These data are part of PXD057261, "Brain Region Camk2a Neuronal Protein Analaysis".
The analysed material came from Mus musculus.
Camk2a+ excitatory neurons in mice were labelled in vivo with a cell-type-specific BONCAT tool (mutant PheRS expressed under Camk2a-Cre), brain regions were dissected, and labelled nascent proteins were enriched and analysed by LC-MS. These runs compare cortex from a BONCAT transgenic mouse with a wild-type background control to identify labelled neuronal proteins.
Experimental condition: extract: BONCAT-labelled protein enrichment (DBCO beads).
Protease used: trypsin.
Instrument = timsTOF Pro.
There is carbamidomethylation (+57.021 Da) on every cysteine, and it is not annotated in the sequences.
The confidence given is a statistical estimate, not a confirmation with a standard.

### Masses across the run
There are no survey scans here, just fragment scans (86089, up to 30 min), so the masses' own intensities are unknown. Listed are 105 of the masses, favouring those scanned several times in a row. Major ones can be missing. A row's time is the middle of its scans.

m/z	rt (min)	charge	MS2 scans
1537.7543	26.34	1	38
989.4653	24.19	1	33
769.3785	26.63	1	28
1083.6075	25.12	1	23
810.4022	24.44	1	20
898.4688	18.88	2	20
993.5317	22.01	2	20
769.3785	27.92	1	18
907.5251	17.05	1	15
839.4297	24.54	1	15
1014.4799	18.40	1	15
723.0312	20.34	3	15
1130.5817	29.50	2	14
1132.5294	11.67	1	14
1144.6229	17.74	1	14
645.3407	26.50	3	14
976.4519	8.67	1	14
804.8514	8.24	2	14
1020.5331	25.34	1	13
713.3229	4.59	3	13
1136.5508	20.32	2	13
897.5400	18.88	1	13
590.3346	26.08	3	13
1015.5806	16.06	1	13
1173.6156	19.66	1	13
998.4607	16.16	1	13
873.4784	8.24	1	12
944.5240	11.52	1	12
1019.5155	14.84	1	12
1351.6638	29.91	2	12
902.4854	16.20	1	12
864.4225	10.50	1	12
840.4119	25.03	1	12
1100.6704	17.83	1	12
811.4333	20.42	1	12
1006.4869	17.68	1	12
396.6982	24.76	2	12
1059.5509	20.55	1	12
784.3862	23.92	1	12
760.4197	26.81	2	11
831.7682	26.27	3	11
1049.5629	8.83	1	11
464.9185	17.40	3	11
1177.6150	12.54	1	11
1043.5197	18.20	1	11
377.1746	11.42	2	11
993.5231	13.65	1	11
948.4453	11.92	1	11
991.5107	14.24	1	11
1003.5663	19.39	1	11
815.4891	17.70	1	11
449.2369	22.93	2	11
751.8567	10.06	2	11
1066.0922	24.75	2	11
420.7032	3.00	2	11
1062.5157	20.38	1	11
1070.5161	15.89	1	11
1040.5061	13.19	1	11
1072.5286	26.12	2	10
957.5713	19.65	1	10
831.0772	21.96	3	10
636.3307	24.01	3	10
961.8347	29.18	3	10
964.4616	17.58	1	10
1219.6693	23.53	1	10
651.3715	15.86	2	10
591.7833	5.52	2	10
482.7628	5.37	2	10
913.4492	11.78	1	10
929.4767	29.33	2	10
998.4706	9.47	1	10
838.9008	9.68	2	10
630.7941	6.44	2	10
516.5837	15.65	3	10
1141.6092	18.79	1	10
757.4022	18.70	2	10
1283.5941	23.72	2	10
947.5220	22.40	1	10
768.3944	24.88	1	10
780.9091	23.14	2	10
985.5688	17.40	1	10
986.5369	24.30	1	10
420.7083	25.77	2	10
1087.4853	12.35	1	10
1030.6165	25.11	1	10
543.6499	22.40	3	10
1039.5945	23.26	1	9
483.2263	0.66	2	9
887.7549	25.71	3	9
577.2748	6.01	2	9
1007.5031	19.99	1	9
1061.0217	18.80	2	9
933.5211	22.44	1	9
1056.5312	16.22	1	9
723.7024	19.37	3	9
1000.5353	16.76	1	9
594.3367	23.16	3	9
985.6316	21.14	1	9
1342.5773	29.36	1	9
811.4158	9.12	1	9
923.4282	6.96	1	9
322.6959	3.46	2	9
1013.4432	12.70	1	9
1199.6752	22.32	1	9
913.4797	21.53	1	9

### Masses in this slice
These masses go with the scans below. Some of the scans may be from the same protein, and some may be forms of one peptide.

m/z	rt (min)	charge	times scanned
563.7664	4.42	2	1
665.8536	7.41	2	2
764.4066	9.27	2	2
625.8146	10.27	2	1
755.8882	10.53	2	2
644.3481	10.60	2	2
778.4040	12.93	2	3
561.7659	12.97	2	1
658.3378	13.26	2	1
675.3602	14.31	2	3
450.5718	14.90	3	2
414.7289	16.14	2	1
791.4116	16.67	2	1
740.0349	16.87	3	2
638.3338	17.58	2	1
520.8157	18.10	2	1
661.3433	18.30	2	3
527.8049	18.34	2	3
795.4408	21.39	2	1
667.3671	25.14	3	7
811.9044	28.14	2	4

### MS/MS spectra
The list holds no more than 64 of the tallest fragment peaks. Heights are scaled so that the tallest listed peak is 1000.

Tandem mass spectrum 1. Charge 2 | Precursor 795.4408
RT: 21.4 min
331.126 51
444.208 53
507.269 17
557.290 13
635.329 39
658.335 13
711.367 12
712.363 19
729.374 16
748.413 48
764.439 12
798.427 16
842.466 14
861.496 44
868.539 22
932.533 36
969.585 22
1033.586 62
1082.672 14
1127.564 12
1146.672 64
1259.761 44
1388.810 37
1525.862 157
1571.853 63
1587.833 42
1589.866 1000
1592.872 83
Call: SNEILTAIIQGM[Oxidation]RK - almost certain
Source protein: Importin subunit beta-1 (Kpnb1, P70168)
Fragment annotation: {"precursor": 1589.866, "y10": 1146.672, "y9": 1033.586, "b4": 444.208, "b3": 331.126, "y6": 748.413, "y7": 861.496, "y11": 1259.761, "y5": 635.329, "y12": 1388.810, "y8": 932.533, "y8-CH4SO": 868.539, "y9-CH4SO": 969.585, "b7-NH3": 712.363, "y4": 507.269, "b7": 729.374, "b8": 842.466, "y10-CH4SO": 1082.672, "b5": 557.290, "b6": 658.335, "b7-H2O": 711.367}

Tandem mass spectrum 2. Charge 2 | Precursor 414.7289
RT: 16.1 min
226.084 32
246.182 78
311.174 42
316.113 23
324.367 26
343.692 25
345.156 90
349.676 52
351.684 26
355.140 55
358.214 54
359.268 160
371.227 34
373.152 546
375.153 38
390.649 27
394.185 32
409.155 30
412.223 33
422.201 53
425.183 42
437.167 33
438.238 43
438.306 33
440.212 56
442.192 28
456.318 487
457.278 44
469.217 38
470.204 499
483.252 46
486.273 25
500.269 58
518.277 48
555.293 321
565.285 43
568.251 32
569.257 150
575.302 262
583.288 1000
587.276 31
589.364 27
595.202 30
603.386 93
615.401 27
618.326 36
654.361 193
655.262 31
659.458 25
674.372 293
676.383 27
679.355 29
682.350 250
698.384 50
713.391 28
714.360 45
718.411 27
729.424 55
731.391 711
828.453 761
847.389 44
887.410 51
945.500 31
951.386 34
Call: PGVGEELK - almost certain
Source protein: S-adenosylhomocysteine hydrolase-like protein 1 (Ahcyl1, Q80SW1)
Fragment annotation: {"y7": 731.391, "y6": 674.372, "y5": 575.302, "b7": 682.350, "b6": 569.257, "y4-H2O": 500.269, "b5": 440.212, "b5-H2O": 422.201, "y4": 518.277, "y7-NH3": 714.360, "b4": 311.174, "y3-H2O": 371.227, "y7-H2O": 713.391, "internal GEE": 316.113}

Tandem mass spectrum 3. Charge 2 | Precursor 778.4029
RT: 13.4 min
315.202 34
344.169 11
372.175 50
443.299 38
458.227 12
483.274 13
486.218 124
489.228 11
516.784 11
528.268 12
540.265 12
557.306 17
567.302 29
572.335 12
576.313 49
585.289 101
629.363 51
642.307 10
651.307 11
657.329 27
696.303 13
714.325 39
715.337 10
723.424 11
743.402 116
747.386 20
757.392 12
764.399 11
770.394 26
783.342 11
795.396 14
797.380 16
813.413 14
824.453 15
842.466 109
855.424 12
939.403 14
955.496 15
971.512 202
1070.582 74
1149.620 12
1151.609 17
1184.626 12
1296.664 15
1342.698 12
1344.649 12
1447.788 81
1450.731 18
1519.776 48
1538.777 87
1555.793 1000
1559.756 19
Call: [Formyl]-TLENVEVNGEKPAK - highly likely
Source protein: Peptidyl-prolyl cis-trans isomerase D (Ppid, Q9CR16)
Fragment annotation: {"precursor": 1555.793, "y9": 971.512, "b4": 486.218, "y7": 743.402, "y8": 842.466, "b5": 585.289, "y10": 1070.582, "y6": 629.363, "b3": 372.175, "b6": 714.325, "y4": 443.299, "y3": 315.202, "y12++": 657.329, "y12-NH3": 1296.664, "y8-H2O": 824.453, "b7": 813.413, "b7-H2O": 795.396, "y11": 1184.626, "y5": 572.335}

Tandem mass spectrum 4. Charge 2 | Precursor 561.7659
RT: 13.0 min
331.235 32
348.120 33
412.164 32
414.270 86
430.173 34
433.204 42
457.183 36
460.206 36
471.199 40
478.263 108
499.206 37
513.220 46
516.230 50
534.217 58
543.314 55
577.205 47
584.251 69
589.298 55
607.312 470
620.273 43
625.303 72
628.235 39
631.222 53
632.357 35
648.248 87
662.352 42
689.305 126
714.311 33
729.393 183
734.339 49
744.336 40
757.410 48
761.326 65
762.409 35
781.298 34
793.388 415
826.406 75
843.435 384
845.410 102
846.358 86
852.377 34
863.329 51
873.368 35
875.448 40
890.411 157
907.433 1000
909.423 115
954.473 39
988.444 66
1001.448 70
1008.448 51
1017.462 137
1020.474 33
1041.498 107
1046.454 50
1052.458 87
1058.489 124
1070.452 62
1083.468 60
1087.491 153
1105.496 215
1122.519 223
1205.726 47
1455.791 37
Call: SQNWEM[Oxidation]AIK - almost certain
Source protein: Peptidyl-prolyl cis-trans isomerase D (Ppid, Q9CR16)
Fragment annotation: {"y7": 907.433, "y5": 607.312, "y6": 793.388, "y7-CH4SO": 843.435, "precursor": 1122.519, "y6-CH4SO": 729.393, "y7-NH3": 890.411, "y8-H2O": 1017.462, "y4": 478.263, "y4-CH4SO": 414.270, "y5-H2O": 589.298, "y5-CH4SO": 543.314, "b7": 863.329, "b4": 516.230, "internal NWEM[Oxidation]": 577.205, "b5-NH3": 628.235, "internal NWE": 430.173, "internal EM[Oxidation]A": 348.120, "internal NWE-H2O": 412.164, "y3": 331.235}

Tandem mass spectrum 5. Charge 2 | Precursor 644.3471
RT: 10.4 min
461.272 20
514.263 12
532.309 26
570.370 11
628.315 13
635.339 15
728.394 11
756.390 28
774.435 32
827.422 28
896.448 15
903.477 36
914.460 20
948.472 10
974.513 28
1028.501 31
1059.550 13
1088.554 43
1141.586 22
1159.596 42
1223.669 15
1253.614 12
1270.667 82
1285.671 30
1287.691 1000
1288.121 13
Call: KANAEELASNLK - almost certain
Source protein: ATP-dependent RNA helicase DDX42 (Ddx42, Q810A7)
Fragment annotation: {"precursor": 1287.691, "y10": 1088.554, "y11": 1159.596, "y8": 903.477, "y7": 774.435, "b10": 1028.501, "b7": 756.390, "y9": 974.513, "b8": 827.422, "y5": 532.309, "b11": 1141.586, "y4": 461.272, "b9": 914.460, "precursor-H2O++": 635.339, "b9-H2O": 896.448, "b5": 514.263, "a7": 728.394}

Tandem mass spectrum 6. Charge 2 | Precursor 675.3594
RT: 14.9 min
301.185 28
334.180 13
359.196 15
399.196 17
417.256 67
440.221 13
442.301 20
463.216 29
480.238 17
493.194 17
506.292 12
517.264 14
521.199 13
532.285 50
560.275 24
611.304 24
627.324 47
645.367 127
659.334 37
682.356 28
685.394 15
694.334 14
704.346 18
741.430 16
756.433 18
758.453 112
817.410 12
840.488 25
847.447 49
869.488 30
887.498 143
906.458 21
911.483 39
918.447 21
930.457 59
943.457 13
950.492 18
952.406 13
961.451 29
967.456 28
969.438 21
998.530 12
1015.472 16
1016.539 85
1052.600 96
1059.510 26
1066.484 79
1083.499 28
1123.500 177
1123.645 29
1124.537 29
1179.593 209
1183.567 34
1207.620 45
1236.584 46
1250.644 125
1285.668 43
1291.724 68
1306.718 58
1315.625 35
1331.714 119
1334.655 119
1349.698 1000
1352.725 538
Call: VAYEELLDNRK - almost certain
Source protein: Isoform 2 of Seizure 6-like protein 2 (Sez6l2, Q4V9Z5-2) (or a close relative)
Fragment annotation: {"y9": 1179.593, "y7": 887.498, "y5": 645.367, "y10": 1250.644, "y6": 758.453, "y8": 1016.539, "y3": 417.256, "y4": 532.285, "y7-H2O": 869.488, "b4": 463.216, "internal AYEE": 493.194, "y6-NH3": 741.430, "b3": 334.180, "y8-H2O": 998.530}

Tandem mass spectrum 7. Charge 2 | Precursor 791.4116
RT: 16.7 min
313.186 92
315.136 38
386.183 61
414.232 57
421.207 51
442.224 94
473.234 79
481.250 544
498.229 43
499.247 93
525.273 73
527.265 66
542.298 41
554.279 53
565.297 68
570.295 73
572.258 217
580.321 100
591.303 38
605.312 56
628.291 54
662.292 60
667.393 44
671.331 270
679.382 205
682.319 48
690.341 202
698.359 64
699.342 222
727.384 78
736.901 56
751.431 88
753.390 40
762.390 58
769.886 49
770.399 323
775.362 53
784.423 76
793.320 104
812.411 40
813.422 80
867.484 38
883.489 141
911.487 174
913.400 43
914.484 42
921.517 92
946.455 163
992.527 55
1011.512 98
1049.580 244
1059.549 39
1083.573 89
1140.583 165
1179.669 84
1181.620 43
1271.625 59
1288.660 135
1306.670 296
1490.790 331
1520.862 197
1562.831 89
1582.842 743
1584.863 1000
Call: ALQEGAEIVVCT[Dehydrated]PGR - more likely than not
Source protein: ATP-dependent RNA helicase DDX42 (Ddx42, Q810A7), if the peptide is right
Fragment annotation: {"b5-H2O": 481.250, "y7": 770.399, "y6": 671.331, "b7": 699.342, "y5": 572.258, "y13-H2O++": 690.341, "b9": 911.487, "y11": 1140.583, "y8": 883.489, "b4": 442.224, "b5": 499.247, "b3": 313.186, "y10": 1083.573, "a8": 784.423, "b6": 570.295, "a4": 414.232, "b10-H2O": 992.527, "a6": 542.298, "b8": 812.411}

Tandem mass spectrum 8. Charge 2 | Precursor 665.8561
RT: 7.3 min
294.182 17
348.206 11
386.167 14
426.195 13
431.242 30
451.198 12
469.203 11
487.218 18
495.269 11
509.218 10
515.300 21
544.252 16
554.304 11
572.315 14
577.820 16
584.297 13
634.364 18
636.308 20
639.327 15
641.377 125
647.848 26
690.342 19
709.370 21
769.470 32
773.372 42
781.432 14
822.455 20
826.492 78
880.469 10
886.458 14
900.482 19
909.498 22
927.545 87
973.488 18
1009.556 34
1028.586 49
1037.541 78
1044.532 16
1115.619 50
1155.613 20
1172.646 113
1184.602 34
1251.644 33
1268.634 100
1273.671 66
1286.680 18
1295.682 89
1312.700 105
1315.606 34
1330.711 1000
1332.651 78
Call: GTGSTTGKPLHFK - almost certain
Source protein: Peptidyl-prolyl cis-trans isomerase D (Ppid, Q9CR16)
Fragment annotation: {"precursor": 1330.711, "y5": 641.377, "y11": 1172.646, "y8": 927.545, "b11": 1037.541, "y7": 826.492, "y12": 1273.671, "y10": 1115.619, "y9": 1028.586, "b12": 1184.602, "y6": 769.470, "y3": 431.242, "y11-NH3": 1155.613, "b8": 690.342, "b10": 900.482, "b6-H2O": 487.218, "y2": 294.182, "y11-H2O++": 577.820, "b5-H2O": 386.167, "b12-NH3++": 584.297, "internal PLHF": 495.269, "internal PLH": 348.206}
Further peaks fit a co-eluting peptide: GGSSASLHNSLM[Oxidation]R (2+, m/z 666.82): y6 773.372, y7 886.458, y8 973.488, y9 1044.532

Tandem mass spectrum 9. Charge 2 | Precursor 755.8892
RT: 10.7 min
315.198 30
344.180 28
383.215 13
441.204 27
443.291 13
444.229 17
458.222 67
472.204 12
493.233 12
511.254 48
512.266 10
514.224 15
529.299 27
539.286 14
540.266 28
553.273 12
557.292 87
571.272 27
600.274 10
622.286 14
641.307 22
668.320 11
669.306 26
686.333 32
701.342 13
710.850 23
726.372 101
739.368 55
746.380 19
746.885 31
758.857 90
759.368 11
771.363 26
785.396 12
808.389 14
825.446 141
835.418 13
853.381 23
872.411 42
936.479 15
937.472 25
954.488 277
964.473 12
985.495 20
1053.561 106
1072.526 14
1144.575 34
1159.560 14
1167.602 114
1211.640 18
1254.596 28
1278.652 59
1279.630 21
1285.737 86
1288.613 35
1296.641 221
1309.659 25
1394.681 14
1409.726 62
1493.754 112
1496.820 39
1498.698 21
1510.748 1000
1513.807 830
Call: TLENVEVN[Ammonia-loss]GEKPAK - more likely than not
Source protein: Peptidyl-prolyl cis-trans isomerase D (Ppid, Q9CR16), if the peptide is right
Fragment annotation: {"y9": 954.488, "y12": 1296.641, "y8": 825.446, "y11": 1167.602, "y10": 1053.561, "y7": 726.372, "b5": 557.292, "b4": 458.222, "y13": 1409.726, "b6": 686.333, "precursor-H2O++": 746.885, "y3": 315.198, "b5-NH3": 540.266, "b3": 344.180, "a5": 529.299, "b4-NH3": 441.204, "b6-NH3": 669.306, "y9-NH3": 937.472, "y12-NH3": 1279.630, "y9-H2O": 936.479, "b5-H2O": 539.286, "y4": 443.291, "internal ENVE": 472.204, "b7": 785.396, "b6-H2O": 668.320}

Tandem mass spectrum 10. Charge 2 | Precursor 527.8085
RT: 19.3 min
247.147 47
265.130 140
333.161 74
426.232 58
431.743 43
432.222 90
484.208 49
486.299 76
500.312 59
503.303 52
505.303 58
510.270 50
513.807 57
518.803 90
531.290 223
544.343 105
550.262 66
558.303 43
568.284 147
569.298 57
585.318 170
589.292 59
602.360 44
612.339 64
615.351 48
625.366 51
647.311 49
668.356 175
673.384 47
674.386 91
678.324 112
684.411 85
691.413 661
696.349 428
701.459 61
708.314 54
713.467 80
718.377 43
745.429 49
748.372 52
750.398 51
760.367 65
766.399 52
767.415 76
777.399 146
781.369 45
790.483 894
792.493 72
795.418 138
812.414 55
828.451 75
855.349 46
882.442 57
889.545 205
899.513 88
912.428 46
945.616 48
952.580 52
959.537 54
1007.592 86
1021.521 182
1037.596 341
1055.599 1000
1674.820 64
Call: [Formyl]-HVVFGQVIK - highly likely
Source protein: Peptidyl-prolyl cis-trans isomerase D (Ppid, Q9CR16)
Fragment annotation: {"y7": 790.483, "y6": 691.413, "b6": 696.349, "y8": 889.545, "a6": 668.356, "b5": 568.284, "b7-H2O": 777.399, "b2": 265.130, "b7": 795.418, "b6-H2O": 678.324, "y5": 544.343, "y6-NH3": 674.386, "internal VFGQ": 432.222, "precursor-H2O++": 518.803, "a7": 767.415}

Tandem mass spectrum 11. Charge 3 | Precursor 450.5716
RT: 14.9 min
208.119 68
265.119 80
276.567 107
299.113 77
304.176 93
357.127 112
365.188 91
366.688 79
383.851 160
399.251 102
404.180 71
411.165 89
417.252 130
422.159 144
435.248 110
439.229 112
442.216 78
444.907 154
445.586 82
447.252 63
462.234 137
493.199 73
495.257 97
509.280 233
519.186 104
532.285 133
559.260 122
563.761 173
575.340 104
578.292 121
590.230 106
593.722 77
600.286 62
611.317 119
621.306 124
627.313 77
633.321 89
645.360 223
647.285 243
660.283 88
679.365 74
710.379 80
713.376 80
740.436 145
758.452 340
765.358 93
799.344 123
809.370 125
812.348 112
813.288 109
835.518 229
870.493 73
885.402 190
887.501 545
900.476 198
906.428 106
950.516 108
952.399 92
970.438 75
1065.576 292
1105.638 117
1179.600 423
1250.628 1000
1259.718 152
The same neutral mass as scan 6, at another charge and at about the same time. Recurring here: scan 6's y3, y4, y5, y6, y7, y9 and y10.
Call: VAYEELLDNRK - almost certain
Source protein: Isoform 2 of Seizure 6-like protein 2 (Sez6l2, Q4V9Z5-2) (or a close relative)
Fragment annotation: {"y10": 1250.628, "y7": 887.501, "y9": 1179.600, "y6": 758.452, "y5": 645.360, "y6-H2O": 740.436, "internal YEE": 422.159, "y4": 532.285, "y3": 417.252, "y7-H2O++": 435.248}

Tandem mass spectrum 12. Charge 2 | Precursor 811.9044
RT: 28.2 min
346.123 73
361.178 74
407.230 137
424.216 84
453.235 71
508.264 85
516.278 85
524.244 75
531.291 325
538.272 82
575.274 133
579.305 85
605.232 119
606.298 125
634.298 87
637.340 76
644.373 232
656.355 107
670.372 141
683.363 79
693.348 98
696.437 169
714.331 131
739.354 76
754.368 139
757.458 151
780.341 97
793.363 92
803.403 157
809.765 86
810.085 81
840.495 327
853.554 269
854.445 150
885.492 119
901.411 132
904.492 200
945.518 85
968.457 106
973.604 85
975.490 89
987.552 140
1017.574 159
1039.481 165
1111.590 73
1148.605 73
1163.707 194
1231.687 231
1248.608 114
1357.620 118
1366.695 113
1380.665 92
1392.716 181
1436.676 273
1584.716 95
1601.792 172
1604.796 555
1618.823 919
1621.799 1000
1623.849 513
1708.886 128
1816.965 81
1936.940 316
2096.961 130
Call: ELLDLAM[Oxidation]QNAWFR - highly likely
Source protein: ATP-dependent RNA helicase DDX42 (Ddx42, Q810A7)
Fragment annotation: {"y8": 1039.481, "y5": 693.348, "y11": 1380.665, "y10++": 634.298, "y3": 508.264, "y4": 579.305, "b4-H2O": 453.235}

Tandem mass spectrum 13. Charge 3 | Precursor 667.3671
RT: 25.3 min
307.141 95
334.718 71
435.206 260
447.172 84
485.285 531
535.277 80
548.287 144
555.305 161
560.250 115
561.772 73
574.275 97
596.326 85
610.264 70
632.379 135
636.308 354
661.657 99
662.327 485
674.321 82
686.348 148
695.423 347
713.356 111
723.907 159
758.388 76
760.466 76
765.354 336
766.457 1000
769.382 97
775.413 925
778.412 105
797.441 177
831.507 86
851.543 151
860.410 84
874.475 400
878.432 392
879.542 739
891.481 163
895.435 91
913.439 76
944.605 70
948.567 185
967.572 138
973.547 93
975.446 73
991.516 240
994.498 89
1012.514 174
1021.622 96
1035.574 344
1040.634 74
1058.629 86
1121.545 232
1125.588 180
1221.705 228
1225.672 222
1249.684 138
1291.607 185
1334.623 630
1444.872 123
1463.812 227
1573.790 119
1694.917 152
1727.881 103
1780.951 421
Call: SRLQPIALSCVLNIGACK - almost certain
Source protein: Peptidyl-prolyl cis-trans isomerase D (Ppid, Q9CR16)
Fragment annotation: {"b7": 766.457, "y7": 775.413, "b8": 879.542, "b4": 485.285, "y6": 662.327, "y8": 874.475, "b6": 695.423, "y4": 435.206, "y10": 1121.545, "b11": 1225.672, "b9-H2O": 948.567, "a8": 851.543, "y5": 548.287, "y2": 307.141, "y7-NH3": 758.388}
Further peaks fit a co-eluting peptide: KDPELWGSVLLESNPYR (3+, m/z 668.35): y5 636.308, y6 765.354, y7 878.432, b8 913.439, y8 991.516, b9 1012.514, b10 1125.588

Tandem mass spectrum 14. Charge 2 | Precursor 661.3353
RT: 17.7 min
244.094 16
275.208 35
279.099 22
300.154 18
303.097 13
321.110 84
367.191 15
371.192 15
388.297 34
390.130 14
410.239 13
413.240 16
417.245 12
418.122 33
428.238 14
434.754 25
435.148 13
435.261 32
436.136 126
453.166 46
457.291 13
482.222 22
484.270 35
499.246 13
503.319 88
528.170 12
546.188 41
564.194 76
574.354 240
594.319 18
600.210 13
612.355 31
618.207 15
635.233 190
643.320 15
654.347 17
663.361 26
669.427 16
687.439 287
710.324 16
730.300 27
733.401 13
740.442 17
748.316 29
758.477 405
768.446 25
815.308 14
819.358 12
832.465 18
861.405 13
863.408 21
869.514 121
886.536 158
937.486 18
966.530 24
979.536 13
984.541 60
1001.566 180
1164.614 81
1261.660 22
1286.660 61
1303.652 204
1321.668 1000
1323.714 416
Call: [Formyl]-EYDQALADLKK - highly likely
Source protein: Peptidyl-prolyl cis-trans isomerase D (Ppid, Q9CR16)
Fragment annotation: {"precursor": 1321.668, "y7": 758.477, "y6": 687.439, "y5": 574.354, "b5": 635.233, "y9": 1001.566, "y8": 886.536, "b3": 436.136, "y8-NH3": 869.514, "y4": 503.319, "b2": 321.110, "y10": 1164.614, "b4": 564.194, "y9-NH3": 984.541, "b4-H2O": 546.188, "y2": 275.208, "y3": 388.297, "b3-H2O": 418.122, "y8-NH3++": 435.261, "b6": 748.316, "b6-H2O": 730.300, "internal YD": 279.099, "internal LAD": 300.154, "internal DQ": 244.094, "internal LADL": 413.240, "y6-H2O": 669.427, "internal ALAD": 371.192, "b5-NH3": 618.207, "b2-H2O": 303.097, "b7": 819.358}

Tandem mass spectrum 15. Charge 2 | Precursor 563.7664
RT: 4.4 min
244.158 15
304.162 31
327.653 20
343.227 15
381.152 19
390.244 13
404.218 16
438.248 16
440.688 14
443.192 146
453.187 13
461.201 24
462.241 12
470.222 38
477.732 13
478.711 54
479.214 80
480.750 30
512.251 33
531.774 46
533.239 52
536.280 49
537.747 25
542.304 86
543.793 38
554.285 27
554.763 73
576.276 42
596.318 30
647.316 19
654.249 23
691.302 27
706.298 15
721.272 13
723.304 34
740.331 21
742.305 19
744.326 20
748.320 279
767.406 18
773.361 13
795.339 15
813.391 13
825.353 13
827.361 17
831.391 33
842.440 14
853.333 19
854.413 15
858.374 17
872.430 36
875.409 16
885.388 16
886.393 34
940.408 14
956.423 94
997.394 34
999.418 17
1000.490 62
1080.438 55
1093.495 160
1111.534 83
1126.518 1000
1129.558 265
Call: AVAHGDGDTQR - almost certain
Source protein: Fatty acid synthase (Fasn, P19096)
Fragment annotation: {"precursor": 1126.518, "y7": 748.320, "y8++": 443.192, "y9": 956.423, "precursor-H2O++": 554.763, "y9++": 478.711, "b6-H2O": 533.239, "y5": 576.276, "b8": 723.304, "y6": 691.302, "internal AHGD": 381.152, "y3": 404.218, "y8": 885.388}

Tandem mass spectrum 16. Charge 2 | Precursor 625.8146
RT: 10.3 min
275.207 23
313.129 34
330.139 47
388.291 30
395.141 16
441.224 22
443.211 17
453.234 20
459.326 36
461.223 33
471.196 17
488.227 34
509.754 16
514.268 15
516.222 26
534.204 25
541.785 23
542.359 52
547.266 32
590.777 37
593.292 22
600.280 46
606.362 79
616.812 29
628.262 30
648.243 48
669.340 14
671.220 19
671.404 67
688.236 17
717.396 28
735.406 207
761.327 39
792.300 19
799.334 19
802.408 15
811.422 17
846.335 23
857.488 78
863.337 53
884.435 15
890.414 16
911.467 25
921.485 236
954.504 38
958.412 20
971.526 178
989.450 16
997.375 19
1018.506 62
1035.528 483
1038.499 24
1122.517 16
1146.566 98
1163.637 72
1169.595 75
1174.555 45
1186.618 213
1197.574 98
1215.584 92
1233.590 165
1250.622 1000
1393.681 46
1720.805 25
Relative to scan 4, the neutral mass is about 128.10 Da heavier. Shared peaks include scan 4's b4 and b7. Shifted by that mass: scan 4's y3 to 459.326 (y4 here), y4 to 606.362 (y5 here), y5 to 735.406 (y6 here), y6 to 921.485 (y7 here), y7 to 1035.528 (y8 here).
Call: SQNWEM[Oxidation]AIKK - almost certain
Source protein: Peptidyl-prolyl cis-trans isomerase D (Ppid, Q9CR16)
Fragment annotation: {"precursor": 1250.622, "y8": 1035.528, "y7": 921.485, "y6": 735.406, "y8-CH4SO": 971.526, "y9-NH3": 1146.566, "y5": 606.362, "y7-CH4SO": 857.488, "y6-CH4SO": 671.404, "y8-NH3": 1018.506, "b7": 863.337, "b3": 330.139, "y4": 459.326, "a4": 488.227, "y3": 388.291, "precursor-H2O++": 616.812, "y6-H2O": 717.396, "b4": 516.222, "internal WEM[Oxidation]A": 534.204, "y2": 275.207, "b8-H2O": 958.412, "b6": 792.300, "b7-CH4SO": 799.334, "y8-NH3++": 509.754}

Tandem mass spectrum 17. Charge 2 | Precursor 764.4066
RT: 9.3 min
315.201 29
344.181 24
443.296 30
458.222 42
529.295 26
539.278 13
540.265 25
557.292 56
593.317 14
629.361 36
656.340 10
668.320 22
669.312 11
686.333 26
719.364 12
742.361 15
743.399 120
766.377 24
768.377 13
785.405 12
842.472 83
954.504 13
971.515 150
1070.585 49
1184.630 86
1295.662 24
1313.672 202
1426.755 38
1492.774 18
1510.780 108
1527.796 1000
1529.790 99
Compared with scan 3, this peptide measures about 27.99 Da lighter. The peaks in common include that scan's y3, y4, y6, y7, y8, y9, y10 and y11. Moved by the same mass: that scan's b3 to 344.181, b4 to 458.222, b5 to 557.292, b6 to 686.333, b7 to 785.405.
Call: TLENVEVNGEKPAK - almost certain
Source protein: Peptidyl-prolyl cis-trans isomerase D (Ppid, Q9CR16)
Fragment annotation: {"precursor": 1527.796, "y12": 1313.672, "y9": 971.515, "y7": 743.399, "y11": 1184.630, "y8": 842.472, "b5": 557.292, "y10": 1070.585, "b4": 458.222, "y13": 1426.755, "y6": 629.361, "y4": 443.296, "y3": 315.201, "b6": 686.333, "a5": 529.295, "b5-NH3": 540.265, "y12-H2O": 1295.662, "b3": 344.181, "b6-H2O": 668.320, "b7-NH3": 768.377, "b5-H2O": 539.278, "b7": 785.405, "b6-NH3": 669.312}

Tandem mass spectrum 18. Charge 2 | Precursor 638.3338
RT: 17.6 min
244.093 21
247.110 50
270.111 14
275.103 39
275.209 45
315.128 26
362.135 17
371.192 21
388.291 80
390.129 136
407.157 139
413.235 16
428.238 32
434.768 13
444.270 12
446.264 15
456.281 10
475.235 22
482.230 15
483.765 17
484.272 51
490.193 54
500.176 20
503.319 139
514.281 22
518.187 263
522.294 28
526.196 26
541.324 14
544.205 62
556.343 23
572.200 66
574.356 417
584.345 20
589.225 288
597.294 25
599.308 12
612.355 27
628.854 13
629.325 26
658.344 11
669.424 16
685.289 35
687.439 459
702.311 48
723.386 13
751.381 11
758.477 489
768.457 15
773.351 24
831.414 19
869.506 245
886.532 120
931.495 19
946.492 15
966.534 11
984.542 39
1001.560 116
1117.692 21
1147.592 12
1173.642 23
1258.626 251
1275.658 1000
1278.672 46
Relative to scan 14, the neutral mass is about 46.00 Da lighter. Recurring here: that scan's y2, y3, y4, y5, y6, y7, y8 and y9. Shifted by that mass: that scan's b2 to 275.103, b3 to 390.129, b4 to 518.187, b5 to 589.225, b6 to 702.311.
Call: [Glu->pyro-Glu]-EYDQALADLKK - more likely than not
Source protein: Peptidyl-prolyl cis-trans isomerase D (Ppid, Q9CR16), if the peptide is right
Fragment annotation: {"precursor": 1275.658, "y7": 758.477, "y6": 687.439, "y5": 574.356, "b5": 589.225, "b4": 518.187, "y8-NH3": 869.506, "internal YDQ": 407.157, "y4": 503.319, "b3": 390.129, "y8": 886.532, "y9": 1001.560, "y3": 388.291, "b5-NH3": 572.200, "a4": 490.193, "a2": 247.110, "b6": 702.311, "y2": 275.209, "b2": 275.103, "y9-NH3": 984.542, "b6-NH3": 685.289, "precursor-H2O++": 629.325, "internal DQA": 315.128, "b7": 773.351, "y5-H2O": 556.343, "internal DQ": 244.093, "internal ALAD": 371.192, "b4-H2O": 500.176, "a3": 362.135, "y6-H2O": 669.424, "y8-H2O++": 434.768, "y10-NH3": 1147.592}

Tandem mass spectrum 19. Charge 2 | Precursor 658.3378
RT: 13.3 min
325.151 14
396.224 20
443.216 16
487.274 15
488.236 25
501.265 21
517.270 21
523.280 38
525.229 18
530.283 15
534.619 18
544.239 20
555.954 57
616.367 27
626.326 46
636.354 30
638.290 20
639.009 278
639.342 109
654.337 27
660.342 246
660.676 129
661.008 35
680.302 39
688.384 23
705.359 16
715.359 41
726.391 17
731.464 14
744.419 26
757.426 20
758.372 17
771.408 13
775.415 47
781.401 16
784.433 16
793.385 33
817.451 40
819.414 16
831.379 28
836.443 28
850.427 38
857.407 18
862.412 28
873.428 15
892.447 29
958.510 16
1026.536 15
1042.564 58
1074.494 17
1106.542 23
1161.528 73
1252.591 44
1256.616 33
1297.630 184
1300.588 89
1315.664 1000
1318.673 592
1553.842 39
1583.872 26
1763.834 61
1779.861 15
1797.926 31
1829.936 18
Call: QVD[Dehydrated]VVITCTGNK - less likely
Source protein: S-adenosylhomocysteine hydrolase-like protein 1 (Ahcyl1, Q80SW1), if the peptide is right
Fragment annotation: {"precursor": 1315.664, "y6": 680.302, "b5": 523.280, "y7": 793.385, "y8": 892.447, "b3": 325.151}

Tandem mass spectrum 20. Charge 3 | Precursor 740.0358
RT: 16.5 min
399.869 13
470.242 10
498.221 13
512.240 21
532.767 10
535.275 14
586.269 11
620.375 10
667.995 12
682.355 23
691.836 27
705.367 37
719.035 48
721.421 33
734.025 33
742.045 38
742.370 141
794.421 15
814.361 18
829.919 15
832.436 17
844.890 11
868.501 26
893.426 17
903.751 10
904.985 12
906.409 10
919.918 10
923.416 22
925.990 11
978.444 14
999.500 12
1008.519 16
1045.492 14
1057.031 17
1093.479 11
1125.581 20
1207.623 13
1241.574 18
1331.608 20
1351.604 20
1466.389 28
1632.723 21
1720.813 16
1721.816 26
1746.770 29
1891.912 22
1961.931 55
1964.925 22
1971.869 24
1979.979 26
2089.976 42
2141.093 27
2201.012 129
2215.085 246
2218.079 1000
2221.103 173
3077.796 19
Call: KQIQFADDM[Oxidation]QEFTKFPTK - highly likely
Source protein: S-adenosylhomocysteine hydrolase-like protein 1 (Ahcyl1, Q80SW1)
Fragment annotation: {"precursor": 2218.079, "y16": 1961.931, "y17": 2089.976, "precursor-H2O+++": 734.025, "y6": 721.421, "y7": 868.501, "y14 isotope": 1721.816, "y9": 1125.581, "y14": 1720.813, "y17++": 1045.492, "b9": 1093.479, "y5": 620.375}

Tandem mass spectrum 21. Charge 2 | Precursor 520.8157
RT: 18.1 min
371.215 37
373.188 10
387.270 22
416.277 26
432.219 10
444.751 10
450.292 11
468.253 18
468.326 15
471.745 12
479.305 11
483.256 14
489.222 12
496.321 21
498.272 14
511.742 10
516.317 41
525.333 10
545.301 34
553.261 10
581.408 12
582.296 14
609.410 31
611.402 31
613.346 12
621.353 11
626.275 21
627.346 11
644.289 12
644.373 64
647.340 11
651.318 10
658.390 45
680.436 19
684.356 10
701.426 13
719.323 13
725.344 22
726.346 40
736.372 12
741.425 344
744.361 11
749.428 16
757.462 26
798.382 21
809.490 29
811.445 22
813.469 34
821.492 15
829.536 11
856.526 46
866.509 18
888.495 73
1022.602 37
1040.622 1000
Call: [Formyl]-RVVLLAEGR - less likely
Source protein: S-adenosylhomocysteine hydrolase-like protein 1 (Ahcyl1, Q80SW1), if the peptide is right
Fragment annotation: {"precursor": 1040.622, "y8": 856.526, "y6": 658.390, "y5": 545.301, "b5": 609.410, "b7": 809.490, "y7": 757.462, "b4": 496.321, "b6": 680.436, "b8": 866.509, "a4": 468.326, "b4-NH3": 479.305, "y4": 432.219}

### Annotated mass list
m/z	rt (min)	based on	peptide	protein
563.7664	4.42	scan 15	AVAHGDGDTQR	Fasn
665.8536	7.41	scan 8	GTGSTTGKPLHFK	Ppid
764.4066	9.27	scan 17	TLENVEVNGEKPAK	Ppid
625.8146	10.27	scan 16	SQNWEM[Oxidation]AIKK	Ppid
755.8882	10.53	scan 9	TLENVEVN[Ammonia-loss]GEKPAK (uncertain)	Ppid, if the peptide is right
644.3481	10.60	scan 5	KANAEELASNLK	Ddx42
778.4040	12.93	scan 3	[Formyl]-TLENVEVNGEKPAK	Ppid
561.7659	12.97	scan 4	SQNWEM[Oxidation]AIK	Ppid
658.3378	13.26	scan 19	QVD[Dehydrated]VVITCTGNK (only a guess)	Ahcyl1, if the peptide is right
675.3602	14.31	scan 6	VAYEELLDNRK	Sez6l2 (or a close relative)
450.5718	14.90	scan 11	VAYEELLDNRK	Sez6l2 (or a close relative)
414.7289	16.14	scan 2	PGVGEELK	Ahcyl1
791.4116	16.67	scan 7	ALQEGAEIVVCT[Dehydrated]PGR (uncertain)	Ddx42, if the peptide is right
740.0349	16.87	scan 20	KQIQFADDM[Oxidation]QEFTKFPTK	Ahcyl1
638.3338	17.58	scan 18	[Glu->pyro-Glu]-EYDQALADLKK (uncertain)	Ppid, if the peptide is right
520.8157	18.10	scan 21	[Formyl]-RVVLLAEGR (only a guess)	Ahcyl1, if the peptide is right
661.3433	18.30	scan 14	[Formyl]-EYDQALADLKK	Ppid
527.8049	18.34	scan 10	[Formyl]-HVVFGQVIK	Ppid
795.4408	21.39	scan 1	SNEILTAIIQGM[Oxidation]RK	Kpnb1
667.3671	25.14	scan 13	SRLQPIALSCVLNIGACK	Ppid
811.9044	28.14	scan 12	ELLDLAM[Oxidation]QNAWFR	Ddx42

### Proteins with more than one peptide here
- Scans 2 and 20: 2 peptides of S-adenosylhomocysteine hydrolase-like protein 1 (Ahcyl1, Q80SW1). These scans cover residues 10-17 and 40-57 of its 530 residues. Scans 19 and 21 may belong here too.
- Scans 3, 4, 8, 10, 13, 14, 16 and 17: 7 peptides of Peptidyl-prolyl cis-trans isomerase D (Ppid, Q9CR16). These scans cover residues 57-69, 146-154, 161-174, 236-245, 266-283 and 322-332 of its 370 residues. Scans 9 and 18 may belong here too.
- Scans 5 and 12: 2 peptides of ATP-dependent RNA helicase DDX42 (Ddx42, Q810A7). These scans cover residues 508-519 and 627-639 of its 929 residues. Scan 7 may belong here too.